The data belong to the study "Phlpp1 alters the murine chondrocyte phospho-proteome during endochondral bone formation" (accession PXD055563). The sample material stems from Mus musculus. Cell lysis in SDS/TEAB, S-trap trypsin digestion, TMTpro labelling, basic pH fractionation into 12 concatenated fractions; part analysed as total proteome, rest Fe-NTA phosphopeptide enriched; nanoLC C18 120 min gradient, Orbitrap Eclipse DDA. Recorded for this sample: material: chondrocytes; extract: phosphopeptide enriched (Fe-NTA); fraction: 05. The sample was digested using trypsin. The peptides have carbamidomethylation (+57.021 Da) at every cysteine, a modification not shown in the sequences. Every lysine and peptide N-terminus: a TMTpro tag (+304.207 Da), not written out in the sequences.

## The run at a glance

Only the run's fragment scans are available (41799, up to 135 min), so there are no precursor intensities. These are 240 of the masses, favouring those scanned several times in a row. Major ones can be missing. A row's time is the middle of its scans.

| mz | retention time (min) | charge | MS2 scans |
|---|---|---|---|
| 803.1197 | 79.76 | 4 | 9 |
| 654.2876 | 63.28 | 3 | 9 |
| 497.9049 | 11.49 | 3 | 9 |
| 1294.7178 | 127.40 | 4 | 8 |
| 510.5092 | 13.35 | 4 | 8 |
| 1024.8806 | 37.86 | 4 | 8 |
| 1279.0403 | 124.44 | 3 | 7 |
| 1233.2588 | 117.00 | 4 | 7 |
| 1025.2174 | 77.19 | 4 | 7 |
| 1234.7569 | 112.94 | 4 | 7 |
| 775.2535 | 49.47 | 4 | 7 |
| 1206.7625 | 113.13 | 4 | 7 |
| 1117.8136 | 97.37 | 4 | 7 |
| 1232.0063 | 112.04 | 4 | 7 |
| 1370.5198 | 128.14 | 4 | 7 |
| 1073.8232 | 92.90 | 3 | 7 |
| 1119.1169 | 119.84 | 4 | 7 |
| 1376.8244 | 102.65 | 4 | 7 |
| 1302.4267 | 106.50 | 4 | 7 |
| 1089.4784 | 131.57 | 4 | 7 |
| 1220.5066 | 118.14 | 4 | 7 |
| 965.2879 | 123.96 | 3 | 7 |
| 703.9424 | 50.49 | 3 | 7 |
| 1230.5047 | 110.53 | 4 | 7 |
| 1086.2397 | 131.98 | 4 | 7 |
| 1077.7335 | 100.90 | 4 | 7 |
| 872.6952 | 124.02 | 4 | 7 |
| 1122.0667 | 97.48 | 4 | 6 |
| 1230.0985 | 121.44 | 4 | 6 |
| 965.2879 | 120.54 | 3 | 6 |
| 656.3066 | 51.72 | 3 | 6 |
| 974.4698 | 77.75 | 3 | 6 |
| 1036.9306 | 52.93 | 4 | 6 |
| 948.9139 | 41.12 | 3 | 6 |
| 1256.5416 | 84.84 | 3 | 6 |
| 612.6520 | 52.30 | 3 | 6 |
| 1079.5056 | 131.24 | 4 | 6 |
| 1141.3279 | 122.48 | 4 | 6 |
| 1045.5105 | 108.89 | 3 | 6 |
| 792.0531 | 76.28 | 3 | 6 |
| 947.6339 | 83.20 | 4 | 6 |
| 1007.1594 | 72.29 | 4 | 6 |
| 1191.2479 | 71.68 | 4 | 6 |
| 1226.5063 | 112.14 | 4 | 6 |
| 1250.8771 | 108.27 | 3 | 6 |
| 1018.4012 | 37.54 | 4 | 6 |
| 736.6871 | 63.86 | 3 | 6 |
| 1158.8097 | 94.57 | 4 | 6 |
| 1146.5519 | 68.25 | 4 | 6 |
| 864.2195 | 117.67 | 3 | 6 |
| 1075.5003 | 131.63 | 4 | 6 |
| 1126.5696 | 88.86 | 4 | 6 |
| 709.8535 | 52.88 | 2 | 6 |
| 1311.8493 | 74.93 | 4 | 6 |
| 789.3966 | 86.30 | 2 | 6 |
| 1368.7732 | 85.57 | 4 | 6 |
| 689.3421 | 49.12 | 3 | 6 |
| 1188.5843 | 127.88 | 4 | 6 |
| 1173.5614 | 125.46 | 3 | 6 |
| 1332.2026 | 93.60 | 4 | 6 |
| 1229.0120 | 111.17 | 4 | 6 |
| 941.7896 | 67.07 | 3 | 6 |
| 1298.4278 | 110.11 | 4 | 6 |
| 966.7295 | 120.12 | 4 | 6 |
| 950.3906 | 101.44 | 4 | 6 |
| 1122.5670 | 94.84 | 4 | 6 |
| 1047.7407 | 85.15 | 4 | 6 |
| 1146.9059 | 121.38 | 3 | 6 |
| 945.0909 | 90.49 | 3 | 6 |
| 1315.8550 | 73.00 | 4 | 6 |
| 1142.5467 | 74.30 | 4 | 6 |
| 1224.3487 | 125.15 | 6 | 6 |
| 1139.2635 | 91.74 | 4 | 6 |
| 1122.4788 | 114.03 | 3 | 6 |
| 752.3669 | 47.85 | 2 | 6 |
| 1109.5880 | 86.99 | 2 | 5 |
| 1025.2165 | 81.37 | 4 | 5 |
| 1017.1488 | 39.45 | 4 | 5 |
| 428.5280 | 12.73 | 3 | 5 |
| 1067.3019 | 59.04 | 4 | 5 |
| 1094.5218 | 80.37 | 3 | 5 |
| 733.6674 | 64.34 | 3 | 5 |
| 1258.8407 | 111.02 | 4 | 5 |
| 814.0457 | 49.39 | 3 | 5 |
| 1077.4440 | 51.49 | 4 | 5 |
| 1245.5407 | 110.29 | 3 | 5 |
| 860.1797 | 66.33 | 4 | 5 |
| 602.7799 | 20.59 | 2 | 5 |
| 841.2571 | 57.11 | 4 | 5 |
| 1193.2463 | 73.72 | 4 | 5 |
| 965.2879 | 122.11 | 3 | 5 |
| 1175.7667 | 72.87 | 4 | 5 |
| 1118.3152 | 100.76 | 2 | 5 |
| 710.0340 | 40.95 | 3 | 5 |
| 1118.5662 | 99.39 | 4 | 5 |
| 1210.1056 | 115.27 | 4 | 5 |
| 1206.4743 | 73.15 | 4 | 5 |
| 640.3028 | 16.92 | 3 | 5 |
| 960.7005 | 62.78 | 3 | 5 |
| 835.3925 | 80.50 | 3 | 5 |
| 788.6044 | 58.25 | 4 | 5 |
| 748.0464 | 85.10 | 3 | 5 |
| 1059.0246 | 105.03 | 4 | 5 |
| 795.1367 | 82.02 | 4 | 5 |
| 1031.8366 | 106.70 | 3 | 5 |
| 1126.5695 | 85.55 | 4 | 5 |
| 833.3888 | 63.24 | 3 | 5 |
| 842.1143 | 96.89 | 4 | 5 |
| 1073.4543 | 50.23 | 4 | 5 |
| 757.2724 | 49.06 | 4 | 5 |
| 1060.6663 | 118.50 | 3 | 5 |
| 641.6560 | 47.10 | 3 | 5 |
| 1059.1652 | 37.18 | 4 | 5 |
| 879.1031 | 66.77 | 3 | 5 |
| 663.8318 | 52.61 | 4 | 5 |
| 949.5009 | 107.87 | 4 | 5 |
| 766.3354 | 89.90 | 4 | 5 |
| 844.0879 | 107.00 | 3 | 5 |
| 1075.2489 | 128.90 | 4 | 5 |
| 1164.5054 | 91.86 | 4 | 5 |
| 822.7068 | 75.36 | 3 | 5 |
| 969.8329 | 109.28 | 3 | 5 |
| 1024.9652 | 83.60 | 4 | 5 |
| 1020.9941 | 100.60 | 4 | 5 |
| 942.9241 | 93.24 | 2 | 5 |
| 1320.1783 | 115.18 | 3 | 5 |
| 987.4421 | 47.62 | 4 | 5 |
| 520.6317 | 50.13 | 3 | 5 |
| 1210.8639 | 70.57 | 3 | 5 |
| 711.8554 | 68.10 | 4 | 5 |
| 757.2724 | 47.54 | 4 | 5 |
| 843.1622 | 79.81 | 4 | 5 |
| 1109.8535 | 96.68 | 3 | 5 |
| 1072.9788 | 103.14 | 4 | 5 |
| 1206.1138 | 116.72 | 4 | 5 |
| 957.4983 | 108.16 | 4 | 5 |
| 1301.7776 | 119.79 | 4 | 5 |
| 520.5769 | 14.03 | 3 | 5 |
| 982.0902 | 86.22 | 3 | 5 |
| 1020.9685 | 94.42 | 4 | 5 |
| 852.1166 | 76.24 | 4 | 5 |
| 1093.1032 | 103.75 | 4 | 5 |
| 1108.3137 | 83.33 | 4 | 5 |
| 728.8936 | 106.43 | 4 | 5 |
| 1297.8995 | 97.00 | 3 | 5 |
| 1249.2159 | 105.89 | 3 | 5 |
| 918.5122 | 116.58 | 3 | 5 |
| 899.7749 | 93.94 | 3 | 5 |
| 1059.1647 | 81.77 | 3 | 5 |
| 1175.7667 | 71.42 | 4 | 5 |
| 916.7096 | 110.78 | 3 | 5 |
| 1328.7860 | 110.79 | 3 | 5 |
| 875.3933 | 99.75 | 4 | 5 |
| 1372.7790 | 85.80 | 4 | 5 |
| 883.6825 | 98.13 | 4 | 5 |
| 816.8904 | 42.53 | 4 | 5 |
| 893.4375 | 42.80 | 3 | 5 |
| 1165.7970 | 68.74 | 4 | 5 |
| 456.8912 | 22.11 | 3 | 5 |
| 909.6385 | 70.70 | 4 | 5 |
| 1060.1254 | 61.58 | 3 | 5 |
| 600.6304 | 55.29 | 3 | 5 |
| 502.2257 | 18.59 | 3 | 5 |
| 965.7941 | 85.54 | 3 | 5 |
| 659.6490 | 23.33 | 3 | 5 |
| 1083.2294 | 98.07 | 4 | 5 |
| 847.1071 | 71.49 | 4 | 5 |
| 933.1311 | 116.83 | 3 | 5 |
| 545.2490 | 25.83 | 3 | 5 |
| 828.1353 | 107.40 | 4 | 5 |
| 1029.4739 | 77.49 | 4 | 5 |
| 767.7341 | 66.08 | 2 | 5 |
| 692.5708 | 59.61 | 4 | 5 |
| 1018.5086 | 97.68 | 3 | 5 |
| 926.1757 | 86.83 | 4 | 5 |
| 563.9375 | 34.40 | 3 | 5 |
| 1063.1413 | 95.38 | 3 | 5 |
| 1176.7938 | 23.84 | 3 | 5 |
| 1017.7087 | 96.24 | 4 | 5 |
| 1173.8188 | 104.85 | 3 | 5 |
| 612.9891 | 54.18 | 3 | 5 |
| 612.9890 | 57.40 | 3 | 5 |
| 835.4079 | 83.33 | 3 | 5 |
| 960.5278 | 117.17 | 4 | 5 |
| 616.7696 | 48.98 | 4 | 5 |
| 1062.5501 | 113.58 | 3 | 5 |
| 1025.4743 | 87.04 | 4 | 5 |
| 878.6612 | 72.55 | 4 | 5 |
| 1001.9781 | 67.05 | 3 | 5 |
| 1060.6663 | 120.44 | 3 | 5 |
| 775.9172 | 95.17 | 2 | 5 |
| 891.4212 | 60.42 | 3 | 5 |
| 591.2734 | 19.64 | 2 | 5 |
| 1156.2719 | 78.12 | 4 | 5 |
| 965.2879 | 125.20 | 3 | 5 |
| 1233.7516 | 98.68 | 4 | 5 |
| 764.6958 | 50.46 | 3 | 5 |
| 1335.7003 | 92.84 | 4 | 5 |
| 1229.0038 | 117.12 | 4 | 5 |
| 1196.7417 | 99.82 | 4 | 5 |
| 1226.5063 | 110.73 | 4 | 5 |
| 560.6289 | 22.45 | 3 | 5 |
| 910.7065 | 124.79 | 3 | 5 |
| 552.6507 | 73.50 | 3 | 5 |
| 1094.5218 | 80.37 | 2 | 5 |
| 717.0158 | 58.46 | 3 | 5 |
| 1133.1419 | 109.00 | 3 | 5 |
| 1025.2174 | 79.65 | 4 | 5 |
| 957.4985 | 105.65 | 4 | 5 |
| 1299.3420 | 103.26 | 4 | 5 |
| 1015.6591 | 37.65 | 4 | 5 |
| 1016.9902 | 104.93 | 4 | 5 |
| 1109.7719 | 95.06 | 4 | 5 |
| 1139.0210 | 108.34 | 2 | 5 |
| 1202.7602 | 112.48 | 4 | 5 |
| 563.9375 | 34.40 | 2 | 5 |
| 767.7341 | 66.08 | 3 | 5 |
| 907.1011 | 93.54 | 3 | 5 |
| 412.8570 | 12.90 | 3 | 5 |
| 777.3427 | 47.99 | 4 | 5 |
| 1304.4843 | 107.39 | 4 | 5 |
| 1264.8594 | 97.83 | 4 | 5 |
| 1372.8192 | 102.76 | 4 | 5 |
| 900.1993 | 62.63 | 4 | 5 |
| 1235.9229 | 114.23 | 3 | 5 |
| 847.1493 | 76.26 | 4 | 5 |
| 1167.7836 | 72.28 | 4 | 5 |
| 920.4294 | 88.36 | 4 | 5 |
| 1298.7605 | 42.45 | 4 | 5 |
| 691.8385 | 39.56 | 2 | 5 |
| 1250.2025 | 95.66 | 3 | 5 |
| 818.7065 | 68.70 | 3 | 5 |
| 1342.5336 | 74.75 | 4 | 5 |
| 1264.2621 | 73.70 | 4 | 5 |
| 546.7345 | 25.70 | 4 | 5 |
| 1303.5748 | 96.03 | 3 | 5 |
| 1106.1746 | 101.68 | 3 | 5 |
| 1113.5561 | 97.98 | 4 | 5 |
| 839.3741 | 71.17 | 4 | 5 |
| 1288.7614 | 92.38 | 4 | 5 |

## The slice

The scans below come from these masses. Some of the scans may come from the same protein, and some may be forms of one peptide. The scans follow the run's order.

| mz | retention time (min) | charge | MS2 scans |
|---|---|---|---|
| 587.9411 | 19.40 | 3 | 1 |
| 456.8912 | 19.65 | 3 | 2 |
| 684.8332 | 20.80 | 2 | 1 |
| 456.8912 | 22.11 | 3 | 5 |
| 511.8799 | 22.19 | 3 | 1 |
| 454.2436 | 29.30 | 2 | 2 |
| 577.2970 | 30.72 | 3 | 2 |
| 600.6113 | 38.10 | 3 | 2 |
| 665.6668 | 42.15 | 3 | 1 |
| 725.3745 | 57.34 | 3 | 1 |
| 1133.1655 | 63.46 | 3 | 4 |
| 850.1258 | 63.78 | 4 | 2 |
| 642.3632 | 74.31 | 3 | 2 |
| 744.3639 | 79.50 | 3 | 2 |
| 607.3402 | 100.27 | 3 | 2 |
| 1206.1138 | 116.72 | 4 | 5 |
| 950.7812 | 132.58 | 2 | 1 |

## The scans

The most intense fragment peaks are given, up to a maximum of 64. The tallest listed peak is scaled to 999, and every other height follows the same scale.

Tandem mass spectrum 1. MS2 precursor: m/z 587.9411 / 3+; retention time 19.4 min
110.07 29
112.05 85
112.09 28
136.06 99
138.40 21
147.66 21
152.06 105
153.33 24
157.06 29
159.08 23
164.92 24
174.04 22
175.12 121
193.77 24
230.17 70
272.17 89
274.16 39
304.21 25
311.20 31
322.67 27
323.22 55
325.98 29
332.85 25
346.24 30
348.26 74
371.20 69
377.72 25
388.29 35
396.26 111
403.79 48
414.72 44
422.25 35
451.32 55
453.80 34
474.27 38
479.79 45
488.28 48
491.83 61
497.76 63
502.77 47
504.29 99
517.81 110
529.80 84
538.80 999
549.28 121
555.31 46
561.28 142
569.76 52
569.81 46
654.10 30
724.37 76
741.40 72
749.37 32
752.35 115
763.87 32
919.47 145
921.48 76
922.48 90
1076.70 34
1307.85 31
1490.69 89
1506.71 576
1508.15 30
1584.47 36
Match: NS[Phospho]SSSSSPSERPR
Probability correct: 40%
Other contenders: NSSS[Phospho]SSSPSERPR 15%; NSSSS[Phospho]SSPSERPR 10%; NSS[Phospho]SSSSPSERPR 10%
Source protein: Echinoderm microtubule-associated protein-like 3 (Eml3, Q8VC03), if the peptide is right
Fragment annotation, assuming the first:
y1 175.12
y2 272.17
y6 741.40
y6^2+ 371.20
y7^2+ 414.72
y6-NH3 724.37
b2-H3PO4 488.28
b5-H3PO4 749.37
immonium R-NH3 112.09

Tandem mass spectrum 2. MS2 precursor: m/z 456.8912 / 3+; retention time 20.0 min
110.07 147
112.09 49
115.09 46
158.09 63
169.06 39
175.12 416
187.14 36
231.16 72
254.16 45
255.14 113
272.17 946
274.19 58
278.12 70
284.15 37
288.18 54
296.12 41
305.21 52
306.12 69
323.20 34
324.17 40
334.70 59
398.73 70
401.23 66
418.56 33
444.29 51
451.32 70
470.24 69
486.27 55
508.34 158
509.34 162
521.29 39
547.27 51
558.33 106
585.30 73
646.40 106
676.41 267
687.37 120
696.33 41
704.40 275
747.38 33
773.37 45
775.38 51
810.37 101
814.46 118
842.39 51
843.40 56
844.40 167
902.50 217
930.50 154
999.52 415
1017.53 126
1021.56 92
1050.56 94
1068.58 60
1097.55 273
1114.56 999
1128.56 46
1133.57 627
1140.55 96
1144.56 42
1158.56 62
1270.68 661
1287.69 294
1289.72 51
Match: RNEPES[Phospho]PR
Probability correct: 99%
Source protein: Pre-mRNA-splicing factor ATP-dependent RNA helicase PRP16 (Dhx38, Q80X98)
Fragment annotation:
y1 175.12
y2 272.17
b1^2+ 231.16
b2^2+ 288.18
b3 704.40
b4^2+ 401.23
b5 930.50
y1-NH3 158.09
y2-H2O 254.16
y2-NH3 255.14
y4-H3PO4 470.24
y5-H3PO4^2+ 284.15
y6-H3PO4 696.33
y7-H3PO4 810.37
b2-NH3 558.33
b3-NH3 687.37
b6-H3PO4 999.52
a3 676.41
a5 902.50
immonium R-NH3 112.09
cleaved tag 305.21

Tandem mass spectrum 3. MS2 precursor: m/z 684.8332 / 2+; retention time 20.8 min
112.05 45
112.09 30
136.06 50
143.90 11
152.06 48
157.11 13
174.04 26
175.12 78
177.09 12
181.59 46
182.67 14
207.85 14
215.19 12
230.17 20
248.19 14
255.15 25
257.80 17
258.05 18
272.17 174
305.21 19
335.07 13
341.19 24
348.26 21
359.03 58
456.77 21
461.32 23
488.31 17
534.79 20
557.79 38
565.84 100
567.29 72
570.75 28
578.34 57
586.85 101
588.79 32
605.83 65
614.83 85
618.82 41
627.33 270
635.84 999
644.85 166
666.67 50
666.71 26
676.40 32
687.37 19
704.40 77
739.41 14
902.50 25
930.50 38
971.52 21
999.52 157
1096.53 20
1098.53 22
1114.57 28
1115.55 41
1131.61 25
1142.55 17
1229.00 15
Same neutral mass as scan 2, at another charge. Recurring here: scan 2's b3, b5, y1 and y2.
Match: RNEPES[Phospho]PR
Probability correct: 99%
Source protein: Pre-mRNA-splicing factor ATP-dependent RNA helicase PRP16 (Dhx38, Q80X98)
Fragment annotation:
y1 175.12
y2 272.17
b1 461.32
b3 704.40
b5 930.50
y1-H2O 157.11
y2-NH3 255.15
y3-H3PO4 341.19
y5-H3PO4 567.29
b3-NH3 687.37
b6-H3PO4 999.52
a3 676.40
a5 902.50
prec-H3PO4^2+ 635.84
immonium R-NH3 112.09
cleaved tag 305.21

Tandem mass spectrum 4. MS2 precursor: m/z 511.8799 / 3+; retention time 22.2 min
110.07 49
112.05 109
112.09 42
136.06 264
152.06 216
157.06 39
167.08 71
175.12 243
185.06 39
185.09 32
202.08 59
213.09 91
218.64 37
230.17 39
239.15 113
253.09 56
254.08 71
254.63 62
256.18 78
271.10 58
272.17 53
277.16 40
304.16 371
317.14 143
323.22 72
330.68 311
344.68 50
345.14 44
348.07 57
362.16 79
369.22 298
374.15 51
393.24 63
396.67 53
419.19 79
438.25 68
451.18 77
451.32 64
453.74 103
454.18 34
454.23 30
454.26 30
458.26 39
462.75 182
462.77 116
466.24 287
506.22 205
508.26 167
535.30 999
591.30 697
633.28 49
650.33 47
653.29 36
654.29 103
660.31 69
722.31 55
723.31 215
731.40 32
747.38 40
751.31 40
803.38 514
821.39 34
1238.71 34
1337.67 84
Match: unassigned

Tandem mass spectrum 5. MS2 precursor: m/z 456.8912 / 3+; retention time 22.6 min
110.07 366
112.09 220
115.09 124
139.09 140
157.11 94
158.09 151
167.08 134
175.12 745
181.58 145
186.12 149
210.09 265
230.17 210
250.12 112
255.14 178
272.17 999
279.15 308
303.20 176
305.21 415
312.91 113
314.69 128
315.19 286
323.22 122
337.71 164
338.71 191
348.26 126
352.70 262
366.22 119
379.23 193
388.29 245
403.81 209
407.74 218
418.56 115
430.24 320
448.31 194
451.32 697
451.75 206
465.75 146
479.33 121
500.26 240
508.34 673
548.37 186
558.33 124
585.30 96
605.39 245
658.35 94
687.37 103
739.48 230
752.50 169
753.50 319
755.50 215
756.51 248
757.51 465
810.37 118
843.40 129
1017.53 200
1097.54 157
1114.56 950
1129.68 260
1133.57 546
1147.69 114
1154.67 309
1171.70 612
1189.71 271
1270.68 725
Match: RNEPES[Phospho]PR
Probability correct: 99%
Source protein: Pre-mRNA-splicing factor ATP-dependent RNA helicase PRP16 (Dhx38, Q80X98)
Fragment annotation:
y1 175.12
y2 272.17
b3^2+ 352.70
b5^2+ 465.75
y1-H2O 157.11
y1-NH3 158.09
y2-NH3 255.14
y7-H3PO4 810.37
b2-NH3 558.33
b3-NH3 687.37
b6-H3PO4^2+ 500.26
immonium R-NH3 112.09
cleaved tag 305.21

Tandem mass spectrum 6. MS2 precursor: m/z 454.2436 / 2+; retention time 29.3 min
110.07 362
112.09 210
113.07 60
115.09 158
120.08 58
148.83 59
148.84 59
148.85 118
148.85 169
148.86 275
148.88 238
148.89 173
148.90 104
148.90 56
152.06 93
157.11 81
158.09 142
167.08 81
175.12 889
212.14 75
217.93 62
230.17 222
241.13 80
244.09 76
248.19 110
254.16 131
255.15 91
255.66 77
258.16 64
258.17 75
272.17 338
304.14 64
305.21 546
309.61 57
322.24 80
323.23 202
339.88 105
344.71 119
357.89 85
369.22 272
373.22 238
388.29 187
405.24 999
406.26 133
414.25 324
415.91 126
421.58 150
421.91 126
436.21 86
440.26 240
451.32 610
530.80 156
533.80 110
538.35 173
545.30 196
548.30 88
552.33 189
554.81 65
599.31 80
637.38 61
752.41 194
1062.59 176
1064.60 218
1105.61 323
Match: no confident match

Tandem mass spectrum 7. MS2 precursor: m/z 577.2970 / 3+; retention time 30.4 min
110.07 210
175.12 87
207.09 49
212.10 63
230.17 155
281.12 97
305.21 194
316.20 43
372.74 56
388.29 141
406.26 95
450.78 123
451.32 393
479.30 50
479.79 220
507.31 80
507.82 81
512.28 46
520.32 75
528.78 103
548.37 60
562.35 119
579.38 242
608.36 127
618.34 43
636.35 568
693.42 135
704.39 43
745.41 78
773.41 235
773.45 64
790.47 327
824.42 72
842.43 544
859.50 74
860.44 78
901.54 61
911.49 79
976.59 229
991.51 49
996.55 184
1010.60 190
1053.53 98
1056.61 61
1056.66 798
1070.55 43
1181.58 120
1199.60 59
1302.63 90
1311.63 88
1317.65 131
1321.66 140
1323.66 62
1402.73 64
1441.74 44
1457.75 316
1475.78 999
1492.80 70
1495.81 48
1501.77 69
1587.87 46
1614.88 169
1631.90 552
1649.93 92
Match: TTEHS[Phospho]PNQK
Probability correct: 99%
Source protein: BMP-2-inducible protein kinase (Bmp2k, Q91Z96)
Fragment annotation:
y1 451.32
y2 579.38
y3 693.42
y4 790.47
b1 406.26
b2 507.31
b3 636.35
b4 773.41
y2-NH3 562.35
y4-NH3 773.45
y5-H3PO4 859.50
y6-H3PO4 996.55
b3-H2O 618.34
b5-H3PO4 842.43
b7-H3PO4 1053.53
b8-H3PO4 1181.58
a3 608.36
a4 745.41
immonium H 110.07
cleaved tag 305.21

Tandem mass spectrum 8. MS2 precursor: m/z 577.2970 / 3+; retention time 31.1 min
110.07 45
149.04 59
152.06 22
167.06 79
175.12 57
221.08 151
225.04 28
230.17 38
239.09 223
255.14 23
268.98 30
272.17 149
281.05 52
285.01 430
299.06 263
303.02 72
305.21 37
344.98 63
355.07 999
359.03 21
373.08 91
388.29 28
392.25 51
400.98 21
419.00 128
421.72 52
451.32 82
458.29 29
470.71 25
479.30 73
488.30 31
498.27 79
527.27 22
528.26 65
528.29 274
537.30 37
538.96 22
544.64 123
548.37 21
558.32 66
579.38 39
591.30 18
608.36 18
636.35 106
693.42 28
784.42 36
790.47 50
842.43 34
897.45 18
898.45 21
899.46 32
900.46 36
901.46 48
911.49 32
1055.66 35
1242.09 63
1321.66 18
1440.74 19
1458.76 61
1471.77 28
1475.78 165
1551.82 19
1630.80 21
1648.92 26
The same precursor as scan 7. Shared peaks include scan 7's b3, y1, y2, y3 and y4.
Match: TTEHS[Phospho]PNQK
Probability correct: 90%
Source protein: BMP-2-inducible protein kinase (Bmp2k, Q91Z96)
Fragment annotation:
y1 451.32
y2 579.38
y3 693.42
y4 790.47
b3 636.35
b5^2+ 470.71
b5-H3PO4 842.43
b5-H3PO4^2+ 421.72
b7-H3PO4^2+ 527.27
b8-H3PO4^2+ 591.30
a3 608.36
prec-H3PO4^3+ 544.64
immonium H 110.07
cleaved tag 305.21

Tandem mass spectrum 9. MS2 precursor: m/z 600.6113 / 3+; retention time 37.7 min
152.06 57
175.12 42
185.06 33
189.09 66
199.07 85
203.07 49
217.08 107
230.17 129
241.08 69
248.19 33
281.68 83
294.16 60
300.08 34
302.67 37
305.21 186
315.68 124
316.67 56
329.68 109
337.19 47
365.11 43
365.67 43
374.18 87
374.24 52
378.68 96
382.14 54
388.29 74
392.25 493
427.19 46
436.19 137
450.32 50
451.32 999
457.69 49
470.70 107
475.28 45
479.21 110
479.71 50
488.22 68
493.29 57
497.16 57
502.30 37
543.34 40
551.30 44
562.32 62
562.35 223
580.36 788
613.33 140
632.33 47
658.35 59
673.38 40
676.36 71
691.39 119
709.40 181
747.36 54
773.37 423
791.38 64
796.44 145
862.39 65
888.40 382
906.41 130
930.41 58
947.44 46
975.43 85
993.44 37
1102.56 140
Match: STS[Phospho]NDDSEEK
Probability correct: 98%
Source protein: Biorientation of chromosomes in cell division protein 1-like 1 (Bod1l, E9Q6J5)
Fragment annotation:
y1 451.32
y2 580.36
y3 709.40
y4 796.44
b1 392.25
b2 493.29
y2-H2O 562.35
y2-H2O^2+ 281.68
y3-H2O 691.39
b2-H2O 475.28
b3-H3PO4 562.32
b4-H3PO4 676.36
b5-H3PO4 791.38
b6-H3PO4 906.41
b7-H3PO4 993.44
int(DS-H2O) 185.06
int(SE-CO) 189.09
int(SE-H2O) 199.07
int(DS) 203.07
int(SE) 217.08
cleaved tag 305.21

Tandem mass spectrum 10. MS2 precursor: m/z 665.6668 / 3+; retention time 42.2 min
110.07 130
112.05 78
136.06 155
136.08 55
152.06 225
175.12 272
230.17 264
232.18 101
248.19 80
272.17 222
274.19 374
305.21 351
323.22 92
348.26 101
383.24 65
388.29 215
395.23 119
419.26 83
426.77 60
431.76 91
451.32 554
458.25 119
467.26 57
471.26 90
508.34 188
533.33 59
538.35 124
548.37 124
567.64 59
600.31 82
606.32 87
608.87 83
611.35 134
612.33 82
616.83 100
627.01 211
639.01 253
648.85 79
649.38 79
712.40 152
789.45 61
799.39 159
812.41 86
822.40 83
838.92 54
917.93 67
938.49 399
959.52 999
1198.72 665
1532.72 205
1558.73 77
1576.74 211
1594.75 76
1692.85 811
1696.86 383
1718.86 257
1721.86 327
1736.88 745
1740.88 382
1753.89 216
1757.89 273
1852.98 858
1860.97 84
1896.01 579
Match: NVRDTS[Phospho]PETCK
Probability correct: 85%
Other contenders: NVRDT[Phospho]SPETCK 15%
Source protein: Putative ATP-dependent RNA helicase DHX57 (Dhx57, Q6P5D3)
Fragment annotation, assuming the first:
y1 451.32
y2 611.35
y3 712.40
y5 938.49
y10 1576.74
b1 419.26
b4 789.45
b4^2+ 395.23
y10-H2O 1558.73
b6-H3PO4 959.52
cleaved tag 305.21

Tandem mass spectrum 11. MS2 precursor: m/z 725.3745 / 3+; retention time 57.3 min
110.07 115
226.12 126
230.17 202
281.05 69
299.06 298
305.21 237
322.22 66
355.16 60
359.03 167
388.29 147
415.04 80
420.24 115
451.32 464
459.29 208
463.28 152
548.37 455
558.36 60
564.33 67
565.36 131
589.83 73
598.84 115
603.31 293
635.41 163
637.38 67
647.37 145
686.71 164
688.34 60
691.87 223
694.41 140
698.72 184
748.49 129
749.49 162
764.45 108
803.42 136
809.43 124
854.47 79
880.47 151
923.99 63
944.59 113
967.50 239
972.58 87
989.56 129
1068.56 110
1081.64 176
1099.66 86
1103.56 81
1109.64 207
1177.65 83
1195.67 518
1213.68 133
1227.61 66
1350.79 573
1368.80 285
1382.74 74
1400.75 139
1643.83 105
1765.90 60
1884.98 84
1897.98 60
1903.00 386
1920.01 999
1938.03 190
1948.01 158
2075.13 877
Match: RLS[Phospho]ESLHSADENK
Probability correct: 85%
Other contenders: RLSES[Phospho]LHSADENK 10%
Source protein: Biorientation of chromosomes in cell division protein 1-like 1 (Bod1l, E9Q6J5)
Fragment annotation, assuming the first:
y1 451.32
y2 565.36
y3 694.41
y4 809.43
y5 880.47
y6 967.50
b3-H3PO4^2+ 322.22
b6-H3PO4 972.58
b7-H3PO4 1109.64
b8-H3PO4^2+ 598.84
b10-H3PO4 1382.74
b10-H3PO4^2+ 691.87
immonium H 110.07
cleaved tag 305.21

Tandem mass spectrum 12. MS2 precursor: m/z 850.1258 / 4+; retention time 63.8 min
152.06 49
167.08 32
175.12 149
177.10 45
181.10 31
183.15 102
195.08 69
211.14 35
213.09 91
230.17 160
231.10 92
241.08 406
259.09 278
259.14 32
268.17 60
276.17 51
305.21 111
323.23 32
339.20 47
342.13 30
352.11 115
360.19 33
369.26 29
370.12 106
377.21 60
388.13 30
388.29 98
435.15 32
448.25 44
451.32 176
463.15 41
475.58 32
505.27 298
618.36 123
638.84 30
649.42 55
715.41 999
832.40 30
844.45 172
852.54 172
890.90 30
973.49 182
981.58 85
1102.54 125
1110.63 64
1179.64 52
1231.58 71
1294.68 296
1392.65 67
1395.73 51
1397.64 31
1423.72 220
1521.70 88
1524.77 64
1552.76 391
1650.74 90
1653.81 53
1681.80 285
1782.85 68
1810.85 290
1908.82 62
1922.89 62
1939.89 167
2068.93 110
Match: KDEES[Phospho]DEEEEEEEEEEPLGATTR
Probability correct: 99%
Source protein: Biorientation of chromosomes in cell division protein 1-like 1 (Bod1l, E9Q6J5)
Fragment annotation:
y1 175.12
y2 276.17
y3 377.21
y4 448.25
y5 505.27
y6 618.36
y7 715.41
y8 844.45
y9 973.49
y10 1102.54
y11 1231.58
b1^2+ 369.26
b2 852.54
b3 981.58
b4 1110.63
b6 1392.65
b7 1521.70
b8 1650.74
b10 1908.82
y2-NH3 259.14
y3-NH3 360.19
b5-H3PO4 1179.64
b6-H3PO4 1294.68
b7-H3PO4 1423.72
b8-H3PO4 1552.76
b9-H3PO4 1681.80
b10-H3PO4 1810.85
b11-H3PO4 1939.89
b12-H3PO4 2068.93
int(PL-CO) 183.15
int(PL) 211.14
int(EE-CO) 231.10
int(EE-H2O) 241.08
int(EE) 259.09
int(PLG) 268.17
int(PLGA) 339.20
int(EEE-H2O) 370.12
int(EEE) 388.13
cleaved tag 305.21

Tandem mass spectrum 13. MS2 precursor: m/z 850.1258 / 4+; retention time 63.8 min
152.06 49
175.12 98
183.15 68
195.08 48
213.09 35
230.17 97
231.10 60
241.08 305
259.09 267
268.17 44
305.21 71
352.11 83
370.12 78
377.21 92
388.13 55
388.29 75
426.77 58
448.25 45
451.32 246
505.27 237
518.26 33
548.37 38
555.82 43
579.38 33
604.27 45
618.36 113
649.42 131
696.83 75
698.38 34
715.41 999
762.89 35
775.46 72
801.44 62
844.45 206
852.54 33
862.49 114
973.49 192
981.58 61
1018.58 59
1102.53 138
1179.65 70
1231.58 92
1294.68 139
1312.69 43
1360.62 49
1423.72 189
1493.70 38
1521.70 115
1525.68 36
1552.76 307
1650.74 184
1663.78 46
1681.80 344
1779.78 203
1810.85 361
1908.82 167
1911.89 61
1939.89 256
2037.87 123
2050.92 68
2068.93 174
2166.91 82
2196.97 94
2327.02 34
Same precursor as scan 12 and at about the same time. The peaks in common include scan 12's y4, y5, y6, y7, y8, y9, y10 and y11.
Match: KDEES[Phospho]DEEEEEEEEEEPLGATTR
Probability correct: 99%
Source protein: Biorientation of chromosomes in cell division protein 1-like 1 (Bod1l, E9Q6J5)
Fragment annotation:
y1 175.12
y3 377.21
y4 448.25
y5 505.27
y6 618.36
y7 715.41
y8 844.45
y9 973.49
y10 1102.53
y11 1231.58
y12 1360.62
b2 852.54
b2^2+ 426.77
b3 981.58
b4^2+ 555.82
b6^2+ 696.83
b7 1521.70
b8 1650.74
b9 1779.78
b10 1908.82
b11 2037.87
b12 2166.91
y7-NH3 698.38
b5-H3PO4 1179.65
b6-H3PO4 1294.68
b7-H3PO4 1423.72
b8-H3PO4 1552.76
b9-H3PO4 1681.80
b10-H3PO4 1810.85
b11-H3PO4 1939.89
b12-H3PO4 2068.93
b14-H3PO4 2327.02
a7 1493.70
int(EE-CO) 231.10
int(EE-H2O) 241.08
int(EE) 259.09
int(PLG) 268.17
int(EEE-H2O) 370.12
int(EEE) 388.13
cleaved tag 305.21

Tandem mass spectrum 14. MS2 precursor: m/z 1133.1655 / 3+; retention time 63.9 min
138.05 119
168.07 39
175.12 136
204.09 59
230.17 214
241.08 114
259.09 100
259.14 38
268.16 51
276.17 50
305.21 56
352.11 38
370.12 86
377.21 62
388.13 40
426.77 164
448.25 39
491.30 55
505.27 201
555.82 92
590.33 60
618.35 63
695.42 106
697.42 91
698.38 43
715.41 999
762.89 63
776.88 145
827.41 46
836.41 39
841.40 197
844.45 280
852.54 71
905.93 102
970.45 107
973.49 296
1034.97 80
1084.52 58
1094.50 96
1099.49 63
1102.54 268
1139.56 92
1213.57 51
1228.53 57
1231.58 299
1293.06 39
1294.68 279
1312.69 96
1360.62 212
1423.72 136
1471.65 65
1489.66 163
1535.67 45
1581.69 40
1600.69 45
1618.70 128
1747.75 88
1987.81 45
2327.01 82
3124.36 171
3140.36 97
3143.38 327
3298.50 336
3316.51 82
The same neutral mass as scan 12, at another charge and at about the same time. Shared peaks include scan 12's y4, y5, y6, y7, y8, y9, y10 and y11.
Match: KDEES[Phospho]DEEEEEEEEEEPLGATTR
Probability correct: 99%
Source protein: Biorientation of chromosomes in cell division protein 1-like 1 (Bod1l, E9Q6J5)
Fragment annotation:
y1 175.12
y2 276.17
y3 377.21
y4 448.25
y5 505.27
y6 618.35
y7 715.41
y8 844.45
y9 973.49
y10 1102.54
y11 1231.58
y12 1360.62
y13 1489.66
y14 1618.70
y15 1747.75
b2 852.54
b2^2+ 426.77
b3^2+ 491.30
b4^2+ 555.82
y2-NH3 259.14
y7-NH3 698.38
y10-H2O 1084.52
y11-H2O 1213.57
y13-H2O 1471.65
y14-H2O 1600.69
y17-H2O 1987.81
b5-H3PO4^2+ 590.33
b6-H3PO4 1294.68
b7-H3PO4 1423.72
b8-H3PO4^2+ 776.88
b9-H3PO4^2+ 841.40
b10-H3PO4^2+ 905.93
b11-H3PO4^2+ 970.45
b12-H3PO4^2+ 1034.97
b13-H3PO4^2+ 1099.49
b14-H3PO4 2327.01
b15-H3PO4^2+ 1228.53
b16-H3PO4^2+ 1293.06
int(EE-H2O) 241.08
int(EE) 259.09
int(PLG) 268.16
int(EEE-H2O) 370.12
int(EEE) 388.13
cleaved tag 305.21

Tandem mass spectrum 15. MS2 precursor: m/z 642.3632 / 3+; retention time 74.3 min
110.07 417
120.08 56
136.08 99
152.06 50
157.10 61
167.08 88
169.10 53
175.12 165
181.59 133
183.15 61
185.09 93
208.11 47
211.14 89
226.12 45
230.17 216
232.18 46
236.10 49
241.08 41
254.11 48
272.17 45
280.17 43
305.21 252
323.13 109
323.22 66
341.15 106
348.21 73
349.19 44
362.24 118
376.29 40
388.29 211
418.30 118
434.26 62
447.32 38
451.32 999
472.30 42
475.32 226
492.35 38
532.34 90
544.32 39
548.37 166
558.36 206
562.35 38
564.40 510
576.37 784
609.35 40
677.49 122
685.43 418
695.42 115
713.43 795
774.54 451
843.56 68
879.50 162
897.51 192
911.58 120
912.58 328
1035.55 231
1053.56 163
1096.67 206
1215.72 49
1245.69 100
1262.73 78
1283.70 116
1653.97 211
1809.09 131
Match: GLTHPSSS[Phospho]PLLK
Probability correct: 90%
Other contenders: GLTHPSS[Phospho]SPLLK 10%
Source protein: Protein Wiz (Wiz, O88286)
Fragment annotation, assuming the first:
y1 451.32
y2 564.40
y3 677.49
y4 774.54
b1 362.24
b2 475.32
b3 576.37
b4 713.43
b6 897.51
y5-H3PO4 843.56
b3-H2O 558.36
b4-H2O 695.42
b4-H2O^2+ 348.21
b6-H2O 879.50
b8-H3PO4 1053.56
a2 447.32
a3 548.37
a4 685.43
int(PS-CO) 157.10
int(PS-H2O) 167.08
int(PL-CO) 183.15
int(PS) 185.09
int(PL) 211.14
immonium H 110.07
cleaved tag 305.21

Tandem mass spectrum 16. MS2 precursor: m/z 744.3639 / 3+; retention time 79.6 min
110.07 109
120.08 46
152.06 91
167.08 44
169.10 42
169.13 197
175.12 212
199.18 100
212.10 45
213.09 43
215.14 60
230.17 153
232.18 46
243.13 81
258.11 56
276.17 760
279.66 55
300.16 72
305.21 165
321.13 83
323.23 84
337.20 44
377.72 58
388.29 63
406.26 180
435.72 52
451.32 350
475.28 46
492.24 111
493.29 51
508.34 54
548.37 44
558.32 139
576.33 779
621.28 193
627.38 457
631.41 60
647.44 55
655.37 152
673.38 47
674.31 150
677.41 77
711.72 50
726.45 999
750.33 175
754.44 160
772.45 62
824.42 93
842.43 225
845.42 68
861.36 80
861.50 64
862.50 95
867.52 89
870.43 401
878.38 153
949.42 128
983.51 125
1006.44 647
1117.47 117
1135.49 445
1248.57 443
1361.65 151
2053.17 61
Match: TST[Phospho]PVILEGAQEETDTR
Probability correct: 90%
Other contenders: TS[Phospho]TPVILEGAQEETDTR 5%
Source protein: Biorientation of chromosomes in cell division protein 1-like 1 (Bod1l, E9Q6J5)
Fragment annotation, assuming the first:
y1 175.12
y2 276.17
y4 492.24
y5 621.28
y6 750.33
y7 878.38
y8 949.42
y9 1006.44
y10 1135.49
y11 1248.57
y12 1361.65
b1 406.26
b2 493.29
b3 674.31
b5 870.43
b6 983.51
y7-NH3 861.36
y10-H2O 1117.47
b2-H2O 475.28
b3-H3PO4 576.33
b4-H3PO4 673.38
b5-H3PO4 772.45
a5 842.43
int(LE-CO) 215.14
int(LE) 243.13
int(QE) 258.11
int(LEG) 300.16
cleaved tag 305.21

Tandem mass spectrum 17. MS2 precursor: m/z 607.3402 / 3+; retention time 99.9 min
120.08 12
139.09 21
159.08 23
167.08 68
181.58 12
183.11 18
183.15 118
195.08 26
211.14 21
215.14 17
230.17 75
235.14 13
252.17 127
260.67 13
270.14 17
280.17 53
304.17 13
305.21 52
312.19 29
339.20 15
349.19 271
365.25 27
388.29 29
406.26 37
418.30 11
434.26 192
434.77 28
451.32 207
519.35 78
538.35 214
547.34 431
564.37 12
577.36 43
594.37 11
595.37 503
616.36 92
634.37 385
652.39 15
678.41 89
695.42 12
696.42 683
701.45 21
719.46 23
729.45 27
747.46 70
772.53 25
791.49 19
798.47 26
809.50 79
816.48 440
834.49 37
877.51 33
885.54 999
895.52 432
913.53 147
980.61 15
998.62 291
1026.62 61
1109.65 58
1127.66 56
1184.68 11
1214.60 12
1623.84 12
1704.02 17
Match: ELSLS[Phospho]PITGSK
Probability correct: 99%
Source protein: Protein Wiz (Wiz, O88286)
Fragment annotation:
y1 451.32
y2 538.35
y3 595.37
y4 696.42
y5 809.50
b1 434.26
b2 547.34
b3 634.37
b4 747.46
y2-H2O^2+ 260.67
y3-H2O 577.36
y4-H2O 678.41
y5-H2O 791.49
b3-H2O 616.36
b4-H2O 729.45
b5-H3PO4 816.48
b6-H3PO4 913.53
b7-H3PO4 1026.62
b8-H3PO4 1127.66
b9-H3PO4 1184.68
a1 406.26
a2 519.35
a4 719.46
int(TG) 159.08
int(PI-CO) 183.15
int(PI) 211.14
int(IT) 215.14
int(PIT) 312.19
cleaved tag 305.21

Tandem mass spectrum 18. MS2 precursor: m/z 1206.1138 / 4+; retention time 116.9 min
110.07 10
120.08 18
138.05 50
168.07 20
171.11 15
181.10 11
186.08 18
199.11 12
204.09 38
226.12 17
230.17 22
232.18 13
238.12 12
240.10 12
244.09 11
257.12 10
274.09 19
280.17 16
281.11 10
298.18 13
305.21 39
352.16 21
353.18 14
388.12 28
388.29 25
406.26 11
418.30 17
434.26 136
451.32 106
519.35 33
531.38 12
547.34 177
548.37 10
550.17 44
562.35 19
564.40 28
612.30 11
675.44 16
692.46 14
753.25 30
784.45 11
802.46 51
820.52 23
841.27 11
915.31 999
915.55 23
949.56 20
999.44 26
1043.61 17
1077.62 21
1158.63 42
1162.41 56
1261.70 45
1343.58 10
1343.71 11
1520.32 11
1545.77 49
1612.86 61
Match: EIPGTLQDGQSDPTVASQQLADLSILEPQGS[Phospho]PSGAEQQIK
Probability correct: 80%
Source protein: Zinc finger protein 185 (Zfp185, G5E8W8), if the peptide is right
Fragment annotation:
y1 451.32
y2 564.40
y3 692.46
y4 820.52
y5 949.56
y7 1077.62
y9 1261.70
b1 434.26
b2 547.34
b5 802.46
b6 915.55
b7 1043.61
b8 1158.63
b10 1343.71
b12 1545.77
y3-NH3 675.44
y13-H3PO4 1612.86
b5-H2O 784.45
a1 406.26
a2 519.35
int(PTV-H2O) 280.17
int(PTV) 298.18
int(PGTLQD) 612.30
cleaved tag 305.21

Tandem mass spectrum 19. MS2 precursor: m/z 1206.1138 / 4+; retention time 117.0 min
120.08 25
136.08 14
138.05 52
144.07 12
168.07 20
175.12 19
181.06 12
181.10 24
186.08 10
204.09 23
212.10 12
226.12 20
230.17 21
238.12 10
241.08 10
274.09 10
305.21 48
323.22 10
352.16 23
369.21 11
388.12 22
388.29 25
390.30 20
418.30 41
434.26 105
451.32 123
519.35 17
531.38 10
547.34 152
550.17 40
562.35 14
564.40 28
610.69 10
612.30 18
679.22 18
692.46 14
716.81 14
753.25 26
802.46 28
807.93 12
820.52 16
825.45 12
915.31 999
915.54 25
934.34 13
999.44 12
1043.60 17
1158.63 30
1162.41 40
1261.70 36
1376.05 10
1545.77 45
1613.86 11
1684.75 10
Match: EIPGTLQDGQSDPTVASQQLADLSILEPQGS[Phospho]PSGAEQQIK
Probability correct: 50%
Other contenders: EIPGTLQDGQSDPTVASQQLADLS[Phospho]ILEPQGSPSGAEQQIK 15%; EIPGTLQDGQSDPTVAS[Phospho]QQLADLSILEPQGSPSGAEQQIK 15%; EIPGTLQDGQSDPT[Phospho]VASQQLADLSILEPQGSPSGAEQQIK 10%
Source protein: Zinc finger protein 185 (Zfp185, G5E8W8)
Fragment annotation, assuming the first:
y1 451.32
y2 564.40
y3 692.46
y4 820.52
y9 1261.70
b1 434.26
b2 547.34
b5 802.46
b6 915.54
b7 1043.60
b8 1158.63
b12 1545.77
a2 519.35
int(IPGT) 369.21
int(PGTLQD) 612.30
cleaved tag 305.21

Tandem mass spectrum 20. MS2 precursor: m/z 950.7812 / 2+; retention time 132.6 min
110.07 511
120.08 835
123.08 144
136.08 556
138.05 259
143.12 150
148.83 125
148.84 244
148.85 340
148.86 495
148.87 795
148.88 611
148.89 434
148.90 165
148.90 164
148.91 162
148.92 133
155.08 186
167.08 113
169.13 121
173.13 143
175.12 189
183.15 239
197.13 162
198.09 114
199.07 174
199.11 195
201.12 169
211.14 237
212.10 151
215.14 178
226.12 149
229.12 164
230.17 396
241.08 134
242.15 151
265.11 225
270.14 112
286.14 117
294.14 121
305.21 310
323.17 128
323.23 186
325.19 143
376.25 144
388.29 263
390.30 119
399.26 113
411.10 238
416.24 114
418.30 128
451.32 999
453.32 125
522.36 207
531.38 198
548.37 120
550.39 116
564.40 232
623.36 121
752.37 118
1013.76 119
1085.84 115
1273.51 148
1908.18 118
Match: no confident match

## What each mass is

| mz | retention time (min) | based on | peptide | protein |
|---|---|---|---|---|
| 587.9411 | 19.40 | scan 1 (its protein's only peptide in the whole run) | NS[Phospho]SSSSSPSERPR (only a guess) | Eml3, if the peptide is right (rests on one peptide) |
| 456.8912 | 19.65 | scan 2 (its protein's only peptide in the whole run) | RNEPES[Phospho]PR | Dhx38 (rests on one peptide) |
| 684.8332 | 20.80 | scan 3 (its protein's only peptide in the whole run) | RNEPES[Phospho]PR | Dhx38 (rests on one peptide) |
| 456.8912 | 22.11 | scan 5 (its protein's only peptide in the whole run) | RNEPES[Phospho]PR | Dhx38 (rests on one peptide) |
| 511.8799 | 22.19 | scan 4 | unknown | - |
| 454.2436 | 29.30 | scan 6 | unknown | - |
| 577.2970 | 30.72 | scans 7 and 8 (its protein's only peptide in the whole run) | TTEHS[Phospho]PNQK | Bmp2k (rests on one peptide) |
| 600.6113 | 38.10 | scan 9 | STS[Phospho]NDDSEEK | Bod1l |
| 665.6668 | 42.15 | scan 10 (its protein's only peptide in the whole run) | NVRDTS[Phospho]PETCK (site uncertain) | Dhx57 (rests on one peptide) |
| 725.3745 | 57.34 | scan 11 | RLS[Phospho]ESLHSADENK (site uncertain) | Bod1l |
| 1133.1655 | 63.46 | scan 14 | KDEES[Phospho]DEEEEEEEEEEPLGATTR | Bod1l |
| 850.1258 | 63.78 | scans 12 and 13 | KDEES[Phospho]DEEEEEEEEEEPLGATTR | Bod1l |
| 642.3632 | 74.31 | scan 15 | GLTHPSSS[Phospho]PLLK (site uncertain) | Wiz |
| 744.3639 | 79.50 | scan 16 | TST[Phospho]PVILEGAQEETDTR (site uncertain) | Bod1l |
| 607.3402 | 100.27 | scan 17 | ELSLS[Phospho]PITGSK | Wiz |
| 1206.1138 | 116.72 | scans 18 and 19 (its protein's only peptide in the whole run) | EIPGTLQDGQSDPTVASQQLADLSILEPQGS[Phospho]PSGAEQQIK (uncertain) | Zfp185, if the peptide is right (rests on one peptide) |
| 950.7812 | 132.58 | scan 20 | unknown | - |

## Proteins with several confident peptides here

- Scans 9, 11, 12, 13, 14 and 16: 4 peptides of Biorientation of chromosomes in cell division protein 1-like 1 (Bod1l, E9Q6J5). These scans cover residues 630-642, 655-671, 2865-2874 and 2916-2938 of its 3032 residues.
- Scans 15 and 17: 2 peptides of Protein Wiz (Wiz, O88286). These scans cover residues 1009-1020 and 1366-1376 of its 1684 residues.